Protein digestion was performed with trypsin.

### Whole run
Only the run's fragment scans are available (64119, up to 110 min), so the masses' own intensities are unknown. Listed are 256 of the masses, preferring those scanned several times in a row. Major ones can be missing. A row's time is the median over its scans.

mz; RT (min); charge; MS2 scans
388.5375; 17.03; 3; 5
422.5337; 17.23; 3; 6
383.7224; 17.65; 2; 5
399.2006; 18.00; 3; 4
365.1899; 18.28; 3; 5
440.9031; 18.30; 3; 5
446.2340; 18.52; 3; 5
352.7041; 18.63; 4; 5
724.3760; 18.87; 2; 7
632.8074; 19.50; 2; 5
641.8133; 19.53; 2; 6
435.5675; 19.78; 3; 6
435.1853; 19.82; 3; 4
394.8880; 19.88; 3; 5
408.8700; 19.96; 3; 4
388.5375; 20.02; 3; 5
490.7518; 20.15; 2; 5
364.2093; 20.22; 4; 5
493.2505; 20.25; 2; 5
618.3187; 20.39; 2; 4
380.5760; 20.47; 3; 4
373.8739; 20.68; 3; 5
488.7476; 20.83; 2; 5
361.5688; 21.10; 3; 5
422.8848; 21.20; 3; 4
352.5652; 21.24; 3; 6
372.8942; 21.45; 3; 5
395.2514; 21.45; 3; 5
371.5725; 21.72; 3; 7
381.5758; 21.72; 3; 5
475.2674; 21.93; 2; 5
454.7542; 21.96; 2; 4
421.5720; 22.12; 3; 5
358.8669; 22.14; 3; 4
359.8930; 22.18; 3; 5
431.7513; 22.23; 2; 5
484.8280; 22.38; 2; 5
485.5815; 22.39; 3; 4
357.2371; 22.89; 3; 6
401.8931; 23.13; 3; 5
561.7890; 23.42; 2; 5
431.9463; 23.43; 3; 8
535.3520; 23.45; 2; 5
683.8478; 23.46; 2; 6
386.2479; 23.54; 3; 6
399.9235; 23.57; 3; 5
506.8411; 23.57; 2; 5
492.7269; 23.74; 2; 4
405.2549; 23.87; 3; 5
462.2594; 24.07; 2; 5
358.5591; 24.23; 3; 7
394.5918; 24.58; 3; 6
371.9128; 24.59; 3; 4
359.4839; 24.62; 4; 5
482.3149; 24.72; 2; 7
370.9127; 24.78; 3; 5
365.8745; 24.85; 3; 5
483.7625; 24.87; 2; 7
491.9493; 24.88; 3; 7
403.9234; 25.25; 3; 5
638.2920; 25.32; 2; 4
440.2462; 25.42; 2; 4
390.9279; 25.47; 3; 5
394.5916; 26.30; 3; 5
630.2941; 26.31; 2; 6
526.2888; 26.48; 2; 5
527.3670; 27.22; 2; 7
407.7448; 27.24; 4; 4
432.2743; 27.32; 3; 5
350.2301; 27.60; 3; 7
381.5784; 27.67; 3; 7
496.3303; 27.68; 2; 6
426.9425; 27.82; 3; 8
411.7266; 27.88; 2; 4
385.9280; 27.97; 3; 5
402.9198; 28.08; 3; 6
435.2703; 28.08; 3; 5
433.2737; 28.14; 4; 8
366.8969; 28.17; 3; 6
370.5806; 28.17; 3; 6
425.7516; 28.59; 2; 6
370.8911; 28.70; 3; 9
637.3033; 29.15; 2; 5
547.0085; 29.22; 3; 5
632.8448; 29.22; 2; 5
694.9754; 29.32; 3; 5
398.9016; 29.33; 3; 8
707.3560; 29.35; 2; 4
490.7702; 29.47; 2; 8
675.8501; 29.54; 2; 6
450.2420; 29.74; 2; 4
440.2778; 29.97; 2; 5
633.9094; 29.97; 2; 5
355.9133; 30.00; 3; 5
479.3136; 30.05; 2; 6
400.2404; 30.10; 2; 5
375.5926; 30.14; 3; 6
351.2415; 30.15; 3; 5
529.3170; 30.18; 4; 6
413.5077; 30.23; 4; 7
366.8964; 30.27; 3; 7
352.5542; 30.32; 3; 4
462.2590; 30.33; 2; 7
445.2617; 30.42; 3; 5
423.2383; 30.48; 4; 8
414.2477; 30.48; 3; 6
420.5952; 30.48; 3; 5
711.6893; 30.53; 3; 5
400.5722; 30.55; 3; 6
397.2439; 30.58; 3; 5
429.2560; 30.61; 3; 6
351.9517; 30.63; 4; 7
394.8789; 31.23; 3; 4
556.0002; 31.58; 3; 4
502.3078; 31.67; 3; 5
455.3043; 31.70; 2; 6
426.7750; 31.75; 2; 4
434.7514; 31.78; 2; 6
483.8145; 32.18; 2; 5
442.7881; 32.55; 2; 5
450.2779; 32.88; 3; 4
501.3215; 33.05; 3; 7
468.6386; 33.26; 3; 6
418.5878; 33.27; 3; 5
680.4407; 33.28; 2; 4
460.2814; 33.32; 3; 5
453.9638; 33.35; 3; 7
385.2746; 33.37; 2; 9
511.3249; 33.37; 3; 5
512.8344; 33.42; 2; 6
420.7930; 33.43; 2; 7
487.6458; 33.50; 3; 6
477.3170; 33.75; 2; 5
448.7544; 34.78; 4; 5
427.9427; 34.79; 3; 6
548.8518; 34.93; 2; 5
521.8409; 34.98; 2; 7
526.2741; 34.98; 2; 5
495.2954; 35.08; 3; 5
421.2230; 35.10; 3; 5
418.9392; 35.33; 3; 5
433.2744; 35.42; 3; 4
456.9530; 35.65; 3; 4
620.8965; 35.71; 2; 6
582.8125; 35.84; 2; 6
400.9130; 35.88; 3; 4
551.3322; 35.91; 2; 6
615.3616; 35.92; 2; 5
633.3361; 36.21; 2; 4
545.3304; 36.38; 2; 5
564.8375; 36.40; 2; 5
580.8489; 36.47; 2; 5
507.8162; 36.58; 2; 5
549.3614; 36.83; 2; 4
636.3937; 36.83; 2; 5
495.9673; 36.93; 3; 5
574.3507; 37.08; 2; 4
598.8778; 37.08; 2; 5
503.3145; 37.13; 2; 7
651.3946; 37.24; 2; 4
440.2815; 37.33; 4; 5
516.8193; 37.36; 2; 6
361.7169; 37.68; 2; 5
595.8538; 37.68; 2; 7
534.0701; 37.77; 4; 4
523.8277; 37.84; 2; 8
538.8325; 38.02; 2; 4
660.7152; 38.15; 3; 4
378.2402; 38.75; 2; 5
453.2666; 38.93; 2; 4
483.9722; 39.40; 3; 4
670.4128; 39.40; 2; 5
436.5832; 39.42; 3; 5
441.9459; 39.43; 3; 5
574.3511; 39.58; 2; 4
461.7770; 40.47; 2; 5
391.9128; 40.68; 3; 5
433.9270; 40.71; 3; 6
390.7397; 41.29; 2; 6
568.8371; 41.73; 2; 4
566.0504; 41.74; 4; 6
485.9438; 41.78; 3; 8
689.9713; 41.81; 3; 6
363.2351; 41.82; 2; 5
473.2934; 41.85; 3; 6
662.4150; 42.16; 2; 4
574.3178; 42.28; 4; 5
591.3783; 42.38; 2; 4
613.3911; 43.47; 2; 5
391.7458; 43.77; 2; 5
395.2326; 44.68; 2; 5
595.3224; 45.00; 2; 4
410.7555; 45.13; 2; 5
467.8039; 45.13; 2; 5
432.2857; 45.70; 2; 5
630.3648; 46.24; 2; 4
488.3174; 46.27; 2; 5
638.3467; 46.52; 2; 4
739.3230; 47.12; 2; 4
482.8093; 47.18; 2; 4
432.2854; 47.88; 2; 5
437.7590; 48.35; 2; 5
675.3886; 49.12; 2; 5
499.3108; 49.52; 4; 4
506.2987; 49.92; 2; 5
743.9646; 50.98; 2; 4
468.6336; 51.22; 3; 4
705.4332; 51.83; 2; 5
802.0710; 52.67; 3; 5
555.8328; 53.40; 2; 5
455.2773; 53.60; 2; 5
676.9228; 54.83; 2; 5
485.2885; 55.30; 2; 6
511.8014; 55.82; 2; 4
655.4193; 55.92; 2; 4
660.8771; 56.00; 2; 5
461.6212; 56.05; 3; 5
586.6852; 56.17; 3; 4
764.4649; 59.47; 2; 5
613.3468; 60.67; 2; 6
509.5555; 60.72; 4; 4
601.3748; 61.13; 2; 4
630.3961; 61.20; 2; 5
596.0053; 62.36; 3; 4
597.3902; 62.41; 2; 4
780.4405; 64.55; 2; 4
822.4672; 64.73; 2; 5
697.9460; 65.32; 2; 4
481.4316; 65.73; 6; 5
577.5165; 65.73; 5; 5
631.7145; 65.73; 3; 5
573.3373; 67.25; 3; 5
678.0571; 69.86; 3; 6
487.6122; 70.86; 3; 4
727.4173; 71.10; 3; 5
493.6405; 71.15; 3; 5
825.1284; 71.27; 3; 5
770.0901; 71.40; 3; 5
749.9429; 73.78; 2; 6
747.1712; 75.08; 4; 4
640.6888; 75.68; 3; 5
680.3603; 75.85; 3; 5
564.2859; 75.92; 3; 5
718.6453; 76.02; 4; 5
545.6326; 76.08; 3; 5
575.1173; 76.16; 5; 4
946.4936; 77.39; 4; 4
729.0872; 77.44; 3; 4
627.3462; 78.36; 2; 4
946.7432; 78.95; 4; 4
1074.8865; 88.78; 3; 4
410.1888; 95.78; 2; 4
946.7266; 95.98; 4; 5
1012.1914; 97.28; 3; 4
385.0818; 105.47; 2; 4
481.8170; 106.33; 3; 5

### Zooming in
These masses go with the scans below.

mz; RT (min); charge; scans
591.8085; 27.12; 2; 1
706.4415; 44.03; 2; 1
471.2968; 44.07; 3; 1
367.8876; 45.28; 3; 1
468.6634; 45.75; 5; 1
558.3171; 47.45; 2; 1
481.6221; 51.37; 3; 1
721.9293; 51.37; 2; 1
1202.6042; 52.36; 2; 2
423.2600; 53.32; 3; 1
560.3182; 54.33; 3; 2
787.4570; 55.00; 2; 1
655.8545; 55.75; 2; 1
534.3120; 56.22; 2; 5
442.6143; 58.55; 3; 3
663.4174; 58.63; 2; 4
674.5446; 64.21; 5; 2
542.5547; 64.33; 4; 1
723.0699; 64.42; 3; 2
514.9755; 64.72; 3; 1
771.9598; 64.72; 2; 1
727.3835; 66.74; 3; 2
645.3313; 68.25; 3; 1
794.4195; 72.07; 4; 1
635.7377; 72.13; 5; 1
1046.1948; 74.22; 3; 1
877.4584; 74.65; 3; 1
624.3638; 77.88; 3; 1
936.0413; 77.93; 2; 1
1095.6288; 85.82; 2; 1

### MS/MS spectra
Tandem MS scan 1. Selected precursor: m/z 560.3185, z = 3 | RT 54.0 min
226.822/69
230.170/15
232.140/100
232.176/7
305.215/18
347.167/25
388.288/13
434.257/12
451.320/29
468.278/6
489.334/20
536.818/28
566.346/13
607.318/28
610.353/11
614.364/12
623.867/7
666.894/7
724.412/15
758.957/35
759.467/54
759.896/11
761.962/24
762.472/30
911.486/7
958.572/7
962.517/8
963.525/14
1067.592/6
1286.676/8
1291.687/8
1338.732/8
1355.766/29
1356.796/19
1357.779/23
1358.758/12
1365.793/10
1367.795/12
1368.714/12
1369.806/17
Candidate peptides:
1. [TMTpro]-YK[TMTpro]GDFIN[Deamidated]GR (99%)
Peak labels: 232.140 y2, 305.215 tag ion, 347.167 y3, 468.278 b1, 536.818 b4++, 607.318 y5, 610.353 b5++, 666.894 b6++, 724.412 b7++

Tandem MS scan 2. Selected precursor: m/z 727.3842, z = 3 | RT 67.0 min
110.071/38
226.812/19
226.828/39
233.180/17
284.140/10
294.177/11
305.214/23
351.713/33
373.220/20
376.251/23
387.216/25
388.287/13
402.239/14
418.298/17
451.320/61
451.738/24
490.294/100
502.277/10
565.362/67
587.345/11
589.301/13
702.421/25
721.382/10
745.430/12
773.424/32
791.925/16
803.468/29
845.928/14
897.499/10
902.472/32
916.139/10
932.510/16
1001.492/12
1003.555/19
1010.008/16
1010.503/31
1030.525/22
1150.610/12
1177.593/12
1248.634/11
Candidate peptides:
1. [TMTpro]-ANPWQ[Deamidated]QFAETHNK[TMTpro] (98%)
Peak labels: 110.071 imm(H), 284.140 internal PW, 305.214 tag ion, 351.713 y3++, 376.251 b1, 402.239 y4++, 451.320 y1, 490.294 b2, 502.277 y6++, 565.362 y2, 587.345 b3, 702.421 y3, 721.382 p-H2O+++, 745.430 a4, 773.424 b4, 803.468 y4, 845.928 y11++, 902.472 b5, 932.510 y5, 1003.555 y6, 1030.525 b6, 1150.610 y7, 1177.593 b7, 1248.634 b8

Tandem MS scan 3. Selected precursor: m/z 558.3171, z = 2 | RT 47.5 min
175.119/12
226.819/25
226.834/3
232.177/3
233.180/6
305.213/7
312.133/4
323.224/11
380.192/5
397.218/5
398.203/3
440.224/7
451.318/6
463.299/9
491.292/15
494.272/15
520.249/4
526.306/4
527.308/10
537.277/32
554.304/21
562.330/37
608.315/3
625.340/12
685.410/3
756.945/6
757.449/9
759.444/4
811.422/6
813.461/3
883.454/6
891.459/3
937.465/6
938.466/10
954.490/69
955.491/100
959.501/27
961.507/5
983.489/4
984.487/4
Candidate peptides:
1. [TMTpro]-WAPPGQR (98%)
Peak labels: 175.119 y1, 305.213 tag ion, 380.192 internal PPGQ, 440.224 y4-NH3, 463.299 a1, 491.292 b1, 537.277 y5-NH3, 554.304 y5, 562.330 b2, 608.315 y6-NH3, 625.340 y6, 813.461 b5

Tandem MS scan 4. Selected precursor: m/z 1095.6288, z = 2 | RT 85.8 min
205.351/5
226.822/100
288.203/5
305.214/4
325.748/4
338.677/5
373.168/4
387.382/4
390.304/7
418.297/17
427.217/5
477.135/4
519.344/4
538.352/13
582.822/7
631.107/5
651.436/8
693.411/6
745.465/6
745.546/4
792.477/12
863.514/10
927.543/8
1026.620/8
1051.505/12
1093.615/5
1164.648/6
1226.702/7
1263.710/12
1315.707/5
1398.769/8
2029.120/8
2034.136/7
Candidate peptides:
1. [TMTpro]-ITSSVATEAVFELSK[TMTpro] (99%)
Peak labels: 305.214 tag ion, 373.168 internal ATEA, 390.304 a1, 418.297 b1, 519.344 b2, 538.352 y2, 651.436 y3, 693.411 b4, 792.477 b5, 863.514 b6, 927.543 y5, 1026.620 y6, 1093.615 b8, 1164.648 b9, 1226.702 y8, 1263.710 b10, 1398.769 y10

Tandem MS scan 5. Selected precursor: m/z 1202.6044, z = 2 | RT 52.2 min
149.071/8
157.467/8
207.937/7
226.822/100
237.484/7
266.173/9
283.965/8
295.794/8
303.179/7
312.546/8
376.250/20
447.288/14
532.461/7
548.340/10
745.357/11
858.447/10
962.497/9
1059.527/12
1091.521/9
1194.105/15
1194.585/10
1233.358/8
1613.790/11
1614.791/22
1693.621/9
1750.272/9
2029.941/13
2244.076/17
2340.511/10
Candidate peptides:
1. [TMTpro]-AATAGN[Deamidated]GNEAAIEAQAAGVEQR (80%)
2. [TMTpro]-AATAGNGN[Deamidated]EAAIEAQAAGVEQR (5%)
Peak labels (best match): 303.179 y2, 376.250 b1, 447.288 b2, 548.340 b3, 858.447 y8, 962.497 b8, 1091.521 b9, 1194.105 p-NH3++, 1613.790 y16

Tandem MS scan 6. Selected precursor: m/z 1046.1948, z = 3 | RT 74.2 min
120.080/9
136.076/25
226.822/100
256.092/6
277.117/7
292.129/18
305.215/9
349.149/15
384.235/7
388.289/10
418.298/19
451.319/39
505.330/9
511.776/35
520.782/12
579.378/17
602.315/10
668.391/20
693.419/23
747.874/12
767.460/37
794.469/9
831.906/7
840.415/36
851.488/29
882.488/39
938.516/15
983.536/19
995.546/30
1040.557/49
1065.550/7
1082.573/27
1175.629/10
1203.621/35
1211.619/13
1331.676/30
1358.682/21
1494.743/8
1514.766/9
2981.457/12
Candidate peptides:
1. [TMTpro]-ISYVDTGYQYQGVFESGSGTNQK[TMTpro] (99%)
Peak labels: 120.080 imm(F), 136.076 imm(Y), 277.117 internal FE, 292.129 internal YQ, 305.215 tag ion, 349.149 internal GYQ, 418.298 b1, 451.319 y1, 505.330 b2, 579.378 y2, 668.391 b3, 693.419 y3, 767.460 b4, 794.469 y4, 851.488 y5, 882.488 b5, 938.516 y6, 983.536 b6, 995.546 y7, 1040.557 b7, 1065.550 y8-NH3, 1082.573 y8, 1175.629 a8, 1203.621 b8, 1211.619 y9, 1331.676 b9, 1358.682 y10, 1494.743 b10, 1514.766 y12

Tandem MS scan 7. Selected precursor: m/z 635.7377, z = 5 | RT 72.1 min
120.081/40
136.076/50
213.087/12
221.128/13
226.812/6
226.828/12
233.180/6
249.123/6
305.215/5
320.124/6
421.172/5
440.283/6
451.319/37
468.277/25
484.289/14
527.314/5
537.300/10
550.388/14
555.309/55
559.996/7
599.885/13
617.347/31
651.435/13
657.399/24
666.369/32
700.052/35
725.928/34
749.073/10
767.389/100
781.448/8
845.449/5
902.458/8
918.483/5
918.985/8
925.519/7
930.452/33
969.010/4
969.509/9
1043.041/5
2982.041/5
Candidate peptides:
1. [TMTpro]-YSPDYFTFGDVQHDK[TMTpro]DTVK[TMTpro] (99%)
Peak labels: 120.081 imm(F), 136.076 imm(Y), 213.087 internal PD, 221.128 internal FT-CO, 249.123 internal FT, 305.215 tag ion, 320.124 internal FGD, 421.172 internal TFGD, 440.283 a1, 451.319 y1, 468.277 b1, 484.289 y7+++, 527.314 a2, 537.300 b2-H2O, 550.388 y2, 555.309 b2, 559.996 y9+++, 599.885 y5++, 617.347 y11+++, 651.435 y3, 657.399 y6++, 666.369 y12+++, 700.052 y13+++, 725.928 y7++, 749.073 y14+++, 767.389 b4, 781.448 y8-NH3++, 902.458 a5, 925.519 y11++, 930.452 b5

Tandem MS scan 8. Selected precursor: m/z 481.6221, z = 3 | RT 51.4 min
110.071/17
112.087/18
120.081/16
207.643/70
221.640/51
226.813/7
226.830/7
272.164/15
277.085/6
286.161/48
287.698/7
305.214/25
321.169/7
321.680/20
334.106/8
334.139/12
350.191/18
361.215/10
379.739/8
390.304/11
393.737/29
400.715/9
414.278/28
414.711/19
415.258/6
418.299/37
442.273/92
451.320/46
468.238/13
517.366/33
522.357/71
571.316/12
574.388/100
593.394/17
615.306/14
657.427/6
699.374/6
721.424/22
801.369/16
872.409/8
Candidate peptides:
1. [TMTpro]-LVGM[Oxidation]EAAK[TMTpro] (99%)
Peak labels: 305.214 tag ion, 334.106 internal GM[Oxidation]E, 390.304 a1, 418.299 b1, 451.320 y1, 517.366 b2, 522.357 y2, 574.388 b3, 593.394 y3, 657.427 b4-CH4SO, 721.424 b4

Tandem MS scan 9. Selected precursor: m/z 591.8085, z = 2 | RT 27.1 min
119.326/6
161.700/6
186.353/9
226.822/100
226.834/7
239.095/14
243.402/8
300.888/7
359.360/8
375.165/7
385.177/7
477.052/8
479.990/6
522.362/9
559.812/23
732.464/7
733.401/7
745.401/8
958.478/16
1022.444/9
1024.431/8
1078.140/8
Candidate peptides: not identified

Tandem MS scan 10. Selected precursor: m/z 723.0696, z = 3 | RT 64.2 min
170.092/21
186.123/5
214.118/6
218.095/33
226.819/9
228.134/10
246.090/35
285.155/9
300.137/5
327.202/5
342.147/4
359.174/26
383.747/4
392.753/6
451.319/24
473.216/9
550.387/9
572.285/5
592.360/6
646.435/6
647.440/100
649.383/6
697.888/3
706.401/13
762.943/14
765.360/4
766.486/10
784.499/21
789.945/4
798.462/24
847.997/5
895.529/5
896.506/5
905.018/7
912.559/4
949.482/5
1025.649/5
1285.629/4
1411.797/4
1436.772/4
Candidate peptides:
1. NMINVALNNGTLQHPVK[TMTpro] (99%)
Peak labels: 186.123 internal NV-CO, 214.118 internal NV, 218.095 a2, 228.134 internal IN, 246.090 b2, 285.155 internal NVA, 327.202 internal INV, 342.147 b3-NH3, 359.174 b3, 392.753 y4++, 451.319 y1, 473.216 b4, 550.387 y2, 572.285 b5, 592.360 y8++, 647.440 y3, 649.383 y9++, 697.888 y10-NH3++, 706.401 y10++, 762.943 y11++, 766.486 y4-H2O, 784.499 y4, 789.945 y12-NH3++, 798.462 y12++, 847.997 y13++, 895.529 y5-NH3, 896.506 y14-NH3++, 905.018 y14++, 912.559 y5, 1025.649 y6, 1411.797 y10

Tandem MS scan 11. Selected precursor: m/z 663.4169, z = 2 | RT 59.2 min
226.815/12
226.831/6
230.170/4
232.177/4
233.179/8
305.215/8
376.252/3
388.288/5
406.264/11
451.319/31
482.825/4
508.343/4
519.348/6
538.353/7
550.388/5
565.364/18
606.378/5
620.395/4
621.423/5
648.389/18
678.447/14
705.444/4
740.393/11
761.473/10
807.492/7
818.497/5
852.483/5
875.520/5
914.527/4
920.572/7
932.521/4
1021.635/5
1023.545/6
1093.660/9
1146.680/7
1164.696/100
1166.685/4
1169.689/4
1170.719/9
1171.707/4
Candidate peptides:
1. [TMTpro]-TLEGLGK[TMTpro] (99%)
Peak labels: 305.215 tag ion, 406.264 b1, 451.319 y1, 508.343 y2, 519.348 b2, 620.395 a3, 621.423 y3, 648.389 b3, 678.447 y4, 807.492 y5, 818.497 b5, 875.520 b6, 920.572 y6

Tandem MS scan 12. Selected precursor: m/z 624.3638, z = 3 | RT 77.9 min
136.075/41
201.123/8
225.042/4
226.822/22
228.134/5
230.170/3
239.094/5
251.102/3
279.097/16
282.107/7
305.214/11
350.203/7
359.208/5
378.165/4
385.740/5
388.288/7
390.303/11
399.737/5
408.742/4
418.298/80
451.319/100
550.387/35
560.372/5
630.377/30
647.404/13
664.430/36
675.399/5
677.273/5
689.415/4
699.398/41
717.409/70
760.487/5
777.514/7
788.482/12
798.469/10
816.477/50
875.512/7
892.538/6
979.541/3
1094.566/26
Candidate peptides:
1. [TMTpro]-LPDSVYDLNVK[TMTpro] (99%)
Peak labels: 136.075 imm(Y), 228.134 internal LN, 251.102 internal YD-CO, 279.097 internal YD, 305.214 tag ion, 378.165 internal VYD, 390.303 a1, 418.298 b1, 451.319 y1, 550.387 y2, 630.377 b3, 647.404 y3-NH3, 664.430 y3, 677.273 internal PDSVYD, 689.415 a4, 699.398 b4-H2O, 717.409 b4, 760.487 y4-NH3, 777.514 y4, 788.482 a5, 798.469 b5-H2O, 816.477 b5, 875.512 y5-NH3, 892.538 y5, 979.541 b6, 1094.566 b7

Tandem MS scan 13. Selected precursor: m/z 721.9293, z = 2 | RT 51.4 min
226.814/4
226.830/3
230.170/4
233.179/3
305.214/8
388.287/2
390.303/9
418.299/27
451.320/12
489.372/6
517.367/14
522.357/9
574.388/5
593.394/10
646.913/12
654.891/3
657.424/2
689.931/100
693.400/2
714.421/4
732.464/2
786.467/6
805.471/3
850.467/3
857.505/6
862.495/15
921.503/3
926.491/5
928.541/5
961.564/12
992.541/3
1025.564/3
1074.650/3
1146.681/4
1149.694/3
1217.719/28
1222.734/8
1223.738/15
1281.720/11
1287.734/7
Same neutral mass as scan 8, in a different charge state and at about the same time. Recurring here: scan 8's b1, b2, b3, y1, y2 and y3.
Candidate peptides:
1. [TMTpro]-LVGM[Oxidation]EAAK[TMTpro] (99%)
Peak labels: 305.214 tag ion, 390.303 a1, 418.299 b1, 451.320 y1, 489.372 a2, 517.367 b2, 522.357 y2, 574.388 b3, 593.394 y3, 657.424 b4-CH4SO, 689.931 p-CH4SO++, 786.467 b5-CH4SO, 805.471 y5-CH4SO, 850.467 b5, 857.505 b6-CH4SO, 862.495 y6-CH4SO, 921.503 b6, 926.491 y6, 928.541 b7-CH4SO, 961.564 y7-CH4SO, 992.541 b7, 1025.564 y7

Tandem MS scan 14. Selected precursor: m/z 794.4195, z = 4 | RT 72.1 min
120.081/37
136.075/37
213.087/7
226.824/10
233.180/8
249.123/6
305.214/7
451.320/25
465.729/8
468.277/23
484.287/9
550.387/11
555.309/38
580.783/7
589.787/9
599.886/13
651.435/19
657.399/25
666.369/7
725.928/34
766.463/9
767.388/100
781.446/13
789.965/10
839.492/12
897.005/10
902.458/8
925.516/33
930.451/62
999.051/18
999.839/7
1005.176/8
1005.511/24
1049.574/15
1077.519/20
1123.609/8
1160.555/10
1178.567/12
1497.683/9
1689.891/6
Same neutral mass as scan 7, in a different charge state and at about the same time. Recurring here: that scan's y2, y3, y5++, y6++, y7++, y7+++, y11++ and y12+++.
Candidate peptides:
1. [TMTpro]-YSPDYFTFGDVQHDK[TMTpro]DTVK[TMTpro] (99%)
Peak labels: 120.081 imm(F), 136.075 imm(Y), 213.087 internal PD, 249.123 internal FT, 305.214 tag ion, 451.320 y1, 468.277 b1, 484.287 y7+++, 550.387 y2, 555.309 b2, 599.886 y5++, 651.435 y3, 657.399 y6++, 666.369 y12+++, 725.928 y7++, 766.463 y4, 767.388 b4, 781.446 y8-NH3++, 839.492 y9++, 897.005 y10++, 902.458 a5, 925.516 y11++, 930.451 b5, 999.051 y12++, 1049.574 y13++, 1077.519 b6, 1160.555 b7-H2O, 1178.567 b7, 1497.683 b10

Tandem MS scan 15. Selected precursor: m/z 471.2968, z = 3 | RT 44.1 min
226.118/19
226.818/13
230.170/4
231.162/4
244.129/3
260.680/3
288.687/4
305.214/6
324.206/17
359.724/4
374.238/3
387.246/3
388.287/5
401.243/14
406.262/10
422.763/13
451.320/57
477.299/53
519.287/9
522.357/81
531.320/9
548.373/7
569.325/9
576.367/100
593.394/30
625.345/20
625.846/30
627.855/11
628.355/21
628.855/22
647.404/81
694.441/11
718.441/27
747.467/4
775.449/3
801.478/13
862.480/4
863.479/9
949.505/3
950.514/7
Candidate peptides:
1. [TMTpro]-TAVAATAAK[TMTpro] (99%)
Peak labels: 226.118 internal AAT-H2O, 244.129 internal AAT, 288.687 y3-NH3++, 305.214 tag ion, 374.238 y5-H2O++, 406.262 b1, 451.320 y1, 477.299 b2, 522.357 y2, 548.373 a3, 576.367 b3, 593.394 y3, 647.404 b4, 694.441 y4, 718.441 b5, 747.467 y5-H2O, 801.478 b6-H2O

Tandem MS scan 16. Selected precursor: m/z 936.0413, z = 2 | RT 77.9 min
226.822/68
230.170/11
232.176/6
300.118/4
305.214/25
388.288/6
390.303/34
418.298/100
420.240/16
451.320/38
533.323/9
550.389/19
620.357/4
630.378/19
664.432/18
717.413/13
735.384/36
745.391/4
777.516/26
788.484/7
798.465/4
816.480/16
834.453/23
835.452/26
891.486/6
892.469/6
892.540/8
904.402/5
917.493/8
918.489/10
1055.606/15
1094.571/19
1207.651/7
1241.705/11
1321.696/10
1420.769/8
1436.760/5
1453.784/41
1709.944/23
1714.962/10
Same neutral mass as scan 12, in a different charge state and at about the same time. The peaks in common include that scan's b4, b5, b7, y1, y2, y3, y4 and y5.
Candidate peptides:
1. [TMTpro]-LPDSVYDLNVK[TMTpro] (99%)
Peak labels: 300.118 internal PDS, 305.214 tag ion, 390.303 a1, 418.298 b1, 451.320 y1, 550.389 y2, 630.378 b3, 664.432 y3, 717.413 b4, 777.516 y4, 788.484 a5, 798.465 b5-H2O, 816.480 b5, 892.540 y5, 1055.606 y6, 1094.571 b7, 1207.651 b8, 1241.705 y8, 1321.696 b9, 1420.769 b10, 1436.760 y10-NH3, 1453.784 y10

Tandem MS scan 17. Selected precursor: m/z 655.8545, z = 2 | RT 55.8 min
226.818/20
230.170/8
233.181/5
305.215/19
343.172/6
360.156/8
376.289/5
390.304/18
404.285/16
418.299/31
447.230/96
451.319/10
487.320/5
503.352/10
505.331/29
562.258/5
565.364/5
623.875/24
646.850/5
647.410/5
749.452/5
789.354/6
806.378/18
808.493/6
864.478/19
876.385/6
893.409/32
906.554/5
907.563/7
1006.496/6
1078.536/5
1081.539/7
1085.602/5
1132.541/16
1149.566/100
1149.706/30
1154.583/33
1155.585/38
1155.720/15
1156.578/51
Candidate peptides:
1. [TMTpro]-ISPFDSNAR (99%)
Peak labels: 305.215 tag ion, 343.172 y3-NH3, 360.156 internal PFD, 390.304 a1, 418.299 b1, 447.230 y4, 487.320 b2-H2O, 505.331 b2, 562.258 y5, 646.850 p-H2O++, 749.452 b4, 789.354 y7-NH3, 806.378 y7, 864.478 b5, 876.385 y8-NH3, 893.409 y8

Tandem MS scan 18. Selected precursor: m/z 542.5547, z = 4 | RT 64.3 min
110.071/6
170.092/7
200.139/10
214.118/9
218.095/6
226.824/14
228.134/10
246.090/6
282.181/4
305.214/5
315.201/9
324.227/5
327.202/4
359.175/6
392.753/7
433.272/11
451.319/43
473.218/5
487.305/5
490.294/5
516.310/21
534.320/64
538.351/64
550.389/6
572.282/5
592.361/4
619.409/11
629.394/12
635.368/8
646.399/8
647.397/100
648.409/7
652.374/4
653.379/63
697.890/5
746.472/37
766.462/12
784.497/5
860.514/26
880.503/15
Same neutral mass as scan 10, in a different charge state and at about the same time. The peaks in common include that scan's b3, b4, b5, y1, y2, y4, y4++ and y8++.
Candidate peptides:
1. NMINVALNNGTLQHPVK[TMTpro] (99%)
Peak labels: 110.071 imm(H), 218.095 a2, 246.090 b2, 305.214 tag ion, 324.227 y3++, 359.175 b3, 392.753 y4++, 451.319 y1, 473.218 b4, 550.389 y2, 572.282 b5, 592.361 y8++, 697.890 y10-NH3++, 784.497 y4

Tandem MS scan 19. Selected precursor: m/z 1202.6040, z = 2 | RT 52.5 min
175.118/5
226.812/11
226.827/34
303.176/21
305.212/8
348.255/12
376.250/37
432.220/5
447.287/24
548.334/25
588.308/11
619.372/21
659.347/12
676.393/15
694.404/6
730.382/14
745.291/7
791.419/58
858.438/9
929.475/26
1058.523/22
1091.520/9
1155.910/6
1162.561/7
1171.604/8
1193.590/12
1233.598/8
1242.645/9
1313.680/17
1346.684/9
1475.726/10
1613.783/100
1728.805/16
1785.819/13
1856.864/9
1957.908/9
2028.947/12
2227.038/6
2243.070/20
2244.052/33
Candidate peptides:
1. [TMTpro]-AATAGN[Deamidated]GNEAAIEAQAAGVEQR (99%)
Peak labels: 175.118 y1, 303.176 y2, 305.212 tag ion, 348.255 a1, 376.250 b1, 432.220 y3, 447.287 b2, 548.334 b3, 588.308 y5, 619.372 b4, 659.347 y6, 676.393 b5, 730.382 y7, 791.419 b6, 858.438 y8, 929.475 y9, 1058.523 y10, 1091.520 b9, 1162.561 b10, 1171.604 y11, 1193.590 p-H2O++, 1233.598 b11, 1242.645 y12, 1313.680 y13, 1346.684 b12, 1475.726 b13, 1613.783 y16, 1728.805 y17, 1785.819 y18, 1856.864 y19, 1957.908 y20, 2028.947 y21

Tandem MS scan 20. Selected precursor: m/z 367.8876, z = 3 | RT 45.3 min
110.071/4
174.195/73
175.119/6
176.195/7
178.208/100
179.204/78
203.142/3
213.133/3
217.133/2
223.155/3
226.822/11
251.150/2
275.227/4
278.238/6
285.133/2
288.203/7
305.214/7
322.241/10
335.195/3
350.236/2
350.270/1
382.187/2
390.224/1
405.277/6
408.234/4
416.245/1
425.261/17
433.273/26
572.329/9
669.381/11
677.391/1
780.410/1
Candidate peptides:
1. [TMTpro]-GAMLLHR (75%)
2. anything else (25%)
Peak labels: 110.071 imm(H), 175.119 y1, 213.133 y3++, 305.214 tag ion, 335.195 y5++, 405.277 a2, 408.234 y3-NH3, 425.261 y3, 433.273 b2, 669.381 y5, 677.391 b4

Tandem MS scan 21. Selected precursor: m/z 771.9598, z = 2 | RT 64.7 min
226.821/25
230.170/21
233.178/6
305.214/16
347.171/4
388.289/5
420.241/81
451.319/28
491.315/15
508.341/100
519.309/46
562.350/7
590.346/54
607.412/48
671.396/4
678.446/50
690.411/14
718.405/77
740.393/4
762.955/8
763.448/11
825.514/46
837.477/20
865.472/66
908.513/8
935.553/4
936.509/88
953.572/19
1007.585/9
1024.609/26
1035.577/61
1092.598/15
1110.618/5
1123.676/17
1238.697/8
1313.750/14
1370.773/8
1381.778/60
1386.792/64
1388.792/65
Candidate peptides:
1. [TMTpro]-DVAQFAVGK[TMTpro] (99%)
Peak labels: 305.214 tag ion, 347.171 internal AQF, 420.241 b1, 451.319 y1, 491.315 a2, 508.341 y2, 519.309 b2, 590.346 b3, 607.412 y3, 678.446 y4, 690.411 a4, 718.405 b4, 762.955 p-H2O++, 763.448 p-NH3++, 825.514 y5, 837.477 a5, 865.472 b5, 908.513 a6, 936.509 b6, 953.572 y6, 1007.585 y7-NH3, 1024.609 y7, 1035.577 b7, 1092.598 b8, 1123.676 y8

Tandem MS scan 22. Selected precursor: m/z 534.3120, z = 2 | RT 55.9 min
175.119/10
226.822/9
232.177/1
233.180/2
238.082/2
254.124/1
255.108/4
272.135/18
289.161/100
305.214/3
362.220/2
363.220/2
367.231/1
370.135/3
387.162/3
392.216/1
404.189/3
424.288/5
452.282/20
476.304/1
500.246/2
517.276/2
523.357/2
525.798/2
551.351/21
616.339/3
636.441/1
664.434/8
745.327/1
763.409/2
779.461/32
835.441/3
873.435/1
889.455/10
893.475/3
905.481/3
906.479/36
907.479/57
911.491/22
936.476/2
Candidate peptides: unassigned

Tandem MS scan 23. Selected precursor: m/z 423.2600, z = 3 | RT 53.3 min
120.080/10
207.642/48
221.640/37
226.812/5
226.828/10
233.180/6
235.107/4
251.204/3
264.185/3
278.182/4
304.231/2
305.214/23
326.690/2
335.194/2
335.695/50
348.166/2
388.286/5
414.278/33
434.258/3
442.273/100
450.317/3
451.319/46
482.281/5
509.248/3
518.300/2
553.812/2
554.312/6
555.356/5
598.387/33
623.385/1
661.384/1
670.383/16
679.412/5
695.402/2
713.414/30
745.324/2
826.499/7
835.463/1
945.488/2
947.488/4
Candidate peptides:
1. LISQLDFK[TMTpro] (75%)
2. anything else (25%)
Peak labels: 120.080 imm(F), 305.214 tag ion, 442.273 b4, 451.319 y1, 555.356 b5, 598.387 y2, 670.383 b6, 695.402 y3-H2O, 713.414 y3, 826.499 y4

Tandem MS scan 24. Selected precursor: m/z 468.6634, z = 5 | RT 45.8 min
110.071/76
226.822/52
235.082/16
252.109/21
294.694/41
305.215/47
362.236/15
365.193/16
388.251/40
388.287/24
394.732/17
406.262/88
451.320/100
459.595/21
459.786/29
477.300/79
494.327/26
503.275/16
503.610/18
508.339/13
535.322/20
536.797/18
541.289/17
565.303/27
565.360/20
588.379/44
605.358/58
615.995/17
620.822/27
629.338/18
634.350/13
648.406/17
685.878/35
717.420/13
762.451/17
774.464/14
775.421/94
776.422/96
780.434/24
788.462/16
Candidate peptides:
1. [TMTpro]-TAQINHLQGHFAEHK[TMTpro] (99%)
Peak labels: 110.071 imm(H), 252.109 internal NH, 294.694 y2++, 305.215 tag ion, 365.193 internal INH, 394.732 y4++, 406.262 b1, 451.320 y1, 477.300 b2, 503.275 y10+++, 503.610 y10+++ 13C, 536.797 y6++, 541.289 y11+++, 565.303 y7++, 588.379 y2, 605.358 b3, 620.822 y8-NH3++, 629.338 y8++, 685.878 y9++, 717.420 y3, 776.422 b11++, 780.434 p+++, 788.462 y4

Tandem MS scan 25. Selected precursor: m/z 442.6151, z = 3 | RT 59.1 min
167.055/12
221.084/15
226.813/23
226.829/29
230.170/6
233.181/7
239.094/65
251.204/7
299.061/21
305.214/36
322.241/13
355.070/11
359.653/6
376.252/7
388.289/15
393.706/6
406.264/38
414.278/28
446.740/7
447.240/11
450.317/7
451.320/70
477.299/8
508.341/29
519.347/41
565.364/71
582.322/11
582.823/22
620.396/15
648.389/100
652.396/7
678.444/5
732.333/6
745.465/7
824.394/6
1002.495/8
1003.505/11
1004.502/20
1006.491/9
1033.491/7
Same neutral mass as scan 11, in a different charge state and at about the same time. Shared peaks include scan 11's b1, b2, b3, y1, y2 and y4.
Candidate peptides:
1. [TMTpro]-TLEGLGK[TMTpro] (90%)
2. [TMTpro]-TLELGGK[TMTpro] (5%)
Peak labels (best match): 305.214 tag ion, 406.264 b1, 451.320 y1, 508.341 y2, 519.347 b2, 620.396 a3, 648.389 b3, 678.444 y4

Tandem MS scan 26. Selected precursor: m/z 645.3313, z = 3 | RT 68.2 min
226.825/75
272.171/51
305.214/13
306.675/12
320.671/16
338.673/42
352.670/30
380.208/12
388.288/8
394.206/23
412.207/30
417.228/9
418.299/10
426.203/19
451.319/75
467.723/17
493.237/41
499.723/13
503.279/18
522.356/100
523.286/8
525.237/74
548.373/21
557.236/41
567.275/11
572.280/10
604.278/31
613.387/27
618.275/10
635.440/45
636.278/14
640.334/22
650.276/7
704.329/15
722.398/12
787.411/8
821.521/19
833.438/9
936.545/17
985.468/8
Candidate peptides:
1. [TMTpro]-M[Oxidation]DHFM[Oxidation]DWLAK[TMTpro] (99%)
Peak labels: 305.214 tag ion, 352.670 b3++, 426.203 b4++, 451.319 y1, 499.723 b5++, 503.279 b2-CH4SO, 522.356 y2, 557.236 b6++, 567.275 b2, 635.440 y3, 640.334 b3-CH4SO, 650.276 b7++, 704.329 b3, 821.521 y4, 936.545 y5

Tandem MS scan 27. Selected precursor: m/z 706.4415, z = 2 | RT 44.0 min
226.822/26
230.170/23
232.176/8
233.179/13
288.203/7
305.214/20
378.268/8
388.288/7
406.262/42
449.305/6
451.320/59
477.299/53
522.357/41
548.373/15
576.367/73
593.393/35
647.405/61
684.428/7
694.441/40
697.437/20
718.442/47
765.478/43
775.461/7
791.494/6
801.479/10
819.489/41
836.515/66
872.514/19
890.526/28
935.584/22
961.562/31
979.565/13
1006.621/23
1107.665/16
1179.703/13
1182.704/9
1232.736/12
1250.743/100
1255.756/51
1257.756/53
The same neutral mass as scan 15, in a different charge state and at about the same time. The peaks in common include that scan's b2, b3, b4, b5, y1, y2, y3 and y4.
Candidate peptides:
1. [TMTpro]-TAVAATAAK[TMTpro] (99%)
Peak labels: 305.214 tag ion, 378.268 a1, 406.262 b1, 449.305 a2, 451.320 y1, 477.299 b2, 522.357 y2, 548.373 a3, 576.367 b3, 593.393 y3, 647.405 b4, 694.441 y4, 697.437 p-H2O++, 718.442 b5, 765.478 y5, 791.494 a6, 801.479 b6-H2O, 819.489 b6, 836.515 y6, 872.514 b7-H2O, 890.526 b7, 935.584 y7, 961.562 b8, 1006.621 y8

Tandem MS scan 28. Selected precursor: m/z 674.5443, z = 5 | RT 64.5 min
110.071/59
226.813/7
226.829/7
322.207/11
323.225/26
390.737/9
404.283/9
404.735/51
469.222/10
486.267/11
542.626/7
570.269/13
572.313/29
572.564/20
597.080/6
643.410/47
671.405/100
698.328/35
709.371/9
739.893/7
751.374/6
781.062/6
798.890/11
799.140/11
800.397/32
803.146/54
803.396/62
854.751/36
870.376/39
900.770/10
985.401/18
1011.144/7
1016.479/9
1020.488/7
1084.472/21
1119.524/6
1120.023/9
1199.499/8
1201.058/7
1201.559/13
Candidate peptides: unidentified

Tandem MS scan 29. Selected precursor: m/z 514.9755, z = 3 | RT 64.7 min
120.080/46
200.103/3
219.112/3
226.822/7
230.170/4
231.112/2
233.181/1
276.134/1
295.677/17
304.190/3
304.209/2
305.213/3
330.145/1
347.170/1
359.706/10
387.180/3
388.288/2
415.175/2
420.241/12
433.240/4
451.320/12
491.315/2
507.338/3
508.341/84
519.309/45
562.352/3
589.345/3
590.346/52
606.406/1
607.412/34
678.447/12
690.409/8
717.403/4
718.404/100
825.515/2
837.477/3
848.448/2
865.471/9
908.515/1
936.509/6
The same neutral mass as scan 21, in a different charge state and at about the same time. Shared peaks include scan 21's b4, b5, b6, y1, y2, y3, y4 and y5.
Candidate peptides:
1. [TMTpro]-DVAQFAVGK[TMTpro] (99%)
Peak labels: 120.080 imm(F), 200.103 internal AQ, 219.112 internal FA, 276.134 internal QF, 304.209 y3++, 305.213 tag ion, 347.170 internal AQF, 420.241 b1, 451.320 y1, 491.315 a2, 508.341 y2, 519.309 b2, 590.346 b3, 607.412 y3, 678.447 y4, 690.409 a4, 718.404 b4, 825.515 y5, 837.477 a5, 848.448 b5-NH3, 865.471 b5, 908.515 a6, 936.509 b6

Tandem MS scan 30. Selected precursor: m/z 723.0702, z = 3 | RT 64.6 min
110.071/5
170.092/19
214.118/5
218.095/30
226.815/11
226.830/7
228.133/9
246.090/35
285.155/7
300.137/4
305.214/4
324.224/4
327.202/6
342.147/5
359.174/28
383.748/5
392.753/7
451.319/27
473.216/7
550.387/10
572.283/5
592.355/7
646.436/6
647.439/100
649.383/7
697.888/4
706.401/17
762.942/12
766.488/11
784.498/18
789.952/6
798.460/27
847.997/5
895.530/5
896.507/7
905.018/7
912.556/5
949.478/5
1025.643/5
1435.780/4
The same neutral mass as scan 18, at another charge and at about the same time. Recurring here: scan 18's b4, b5, y1, y2, y3++, y4, y4++ and y8++.
Candidate peptides:
1. NMINVALNNGTLQHPVK[TMTpro] (99%)
Peak labels: 110.071 imm(H), 214.118 internal NV, 218.095 a2, 228.133 internal IN, 246.090 b2, 285.155 internal NVA, 305.214 tag ion, 324.224 y3++, 327.202 internal INV, 342.147 b3-NH3, 359.174 b3, 392.753 y4++, 451.319 y1, 473.216 b4, 550.387 y2, 572.283 b5, 592.355 y8++, 647.439 y3, 649.383 y9++, 697.888 y10-NH3++, 706.401 y10++, 762.942 y11++, 766.488 y4-H2O, 784.498 y4, 789.952 y12-NH3++, 798.460 y12++, 847.997 y13++, 895.530 y5-NH3, 896.507 y14-NH3++, 905.018 y14++, 912.556 y5, 1025.643 y6

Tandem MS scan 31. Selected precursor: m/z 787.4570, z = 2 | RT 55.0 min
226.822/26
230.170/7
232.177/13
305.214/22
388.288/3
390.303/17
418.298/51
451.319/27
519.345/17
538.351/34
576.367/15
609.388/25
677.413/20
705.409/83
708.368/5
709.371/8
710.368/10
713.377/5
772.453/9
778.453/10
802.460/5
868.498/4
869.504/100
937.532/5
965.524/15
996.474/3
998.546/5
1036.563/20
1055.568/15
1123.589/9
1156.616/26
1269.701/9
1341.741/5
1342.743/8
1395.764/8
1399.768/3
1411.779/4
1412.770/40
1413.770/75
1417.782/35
Candidate peptides:
1. [TMTpro]-LTGEPYASK[TMTpro] (99%)
Peak labels: 305.214 tag ion, 390.303 a1, 418.298 b1, 451.319 y1, 519.345 b2, 538.351 y2, 576.367 b3, 609.388 y3, 677.413 a4, 705.409 b4, 772.453 y4, 778.453 p-H2O++, 802.460 b5, 869.504 y5, 937.532 a6, 965.524 b6, 998.546 y6, 1036.563 b7, 1055.568 y7, 1123.589 b8, 1156.616 y8

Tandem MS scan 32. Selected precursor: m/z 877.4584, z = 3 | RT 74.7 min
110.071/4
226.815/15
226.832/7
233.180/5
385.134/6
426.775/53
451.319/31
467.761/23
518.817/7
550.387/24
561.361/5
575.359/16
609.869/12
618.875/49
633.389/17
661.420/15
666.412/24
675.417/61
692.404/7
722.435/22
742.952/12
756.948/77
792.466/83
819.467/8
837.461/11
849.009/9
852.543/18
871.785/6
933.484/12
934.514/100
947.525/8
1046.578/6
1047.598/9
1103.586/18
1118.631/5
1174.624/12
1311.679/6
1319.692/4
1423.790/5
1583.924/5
Candidate peptides:
1. [TMTpro]-NTLWQVGTDHAGIATQMVVER (90%)
Peak labels: 110.071 imm(H), 633.389 b3, 819.467 b4, 871.785 p-NH3+++, 933.484 y8, 947.525 b5, 1103.586 y10, 1174.624 y11, 1311.679 y12, 1319.692 b9
Looks chimeric with: [TMTpro]-K[TMTpro]DPSLSLYAIPDGDVK[TMTpro], charge 3, m/z 877.51; its peaks: 451.319 y1, 550.387 y2, 722.435 y4, 837.461 y5, 852.543 b2, 934.514 y6, 1047.598 y7, 1118.631 y8, 1583.924 b9

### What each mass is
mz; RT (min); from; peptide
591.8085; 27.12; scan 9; unlabelled
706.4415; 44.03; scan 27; [TMTpro]-TAVAATAAK[TMTpro]
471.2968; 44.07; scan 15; [TMTpro]-TAVAATAAK[TMTpro]
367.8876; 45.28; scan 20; [TMTpro]-GAMLLHR (uncertain)
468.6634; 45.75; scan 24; [TMTpro]-TAQINHLQGHFAEHK[TMTpro]
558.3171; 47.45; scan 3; [TMTpro]-WAPPGQR
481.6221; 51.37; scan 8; [TMTpro]-LVGM[Oxidation]EAAK[TMTpro]
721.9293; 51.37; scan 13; [TMTpro]-LVGM[Oxidation]EAAK[TMTpro]
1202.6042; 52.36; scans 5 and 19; [TMTpro]-AATAGN[Deamidated]GNEAAIEAQAAGVEQR
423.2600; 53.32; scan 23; LISQLDFK[TMTpro] (uncertain)
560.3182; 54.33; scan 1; [TMTpro]-YK[TMTpro]GDFIN[Deamidated]GR
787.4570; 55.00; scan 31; [TMTpro]-LTGEPYASK[TMTpro]
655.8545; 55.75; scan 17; [TMTpro]-ISPFDSNAR
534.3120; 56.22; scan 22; unlabelled
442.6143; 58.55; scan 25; [TMTpro]-TLEGLGK[TMTpro]
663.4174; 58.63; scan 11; [TMTpro]-TLEGLGK[TMTpro]
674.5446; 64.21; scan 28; unlabelled
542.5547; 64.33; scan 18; NMINVALNNGTLQHPVK[TMTpro]
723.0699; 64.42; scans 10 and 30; NMINVALNNGTLQHPVK[TMTpro]
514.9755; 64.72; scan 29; [TMTpro]-DVAQFAVGK[TMTpro]
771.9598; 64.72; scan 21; [TMTpro]-DVAQFAVGK[TMTpro]
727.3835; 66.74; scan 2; [TMTpro]-ANPWQ[Deamidated]QFAETHNK[TMTpro]
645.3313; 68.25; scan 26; [TMTpro]-M[Oxidation]DHFM[Oxidation]DWLAK[TMTpro]
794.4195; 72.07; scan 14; [TMTpro]-YSPDYFTFGDVQHDK[TMTpro]DTVK[TMTpro]
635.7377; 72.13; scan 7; [TMTpro]-YSPDYFTFGDVQHDK[TMTpro]DTVK[TMTpro]
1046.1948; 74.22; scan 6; [TMTpro]-ISYVDTGYQYQGVFESGSGTNQK[TMTpro]
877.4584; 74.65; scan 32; [TMTpro]-NTLWQVGTDHAGIATQMVVER
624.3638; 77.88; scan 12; [TMTpro]-LPDSVYDLNVK[TMTpro]
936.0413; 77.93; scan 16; [TMTpro]-LPDSVYDLNVK[TMTpro]
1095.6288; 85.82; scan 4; [TMTpro]-ITSSVATEAVFELSK[TMTpro]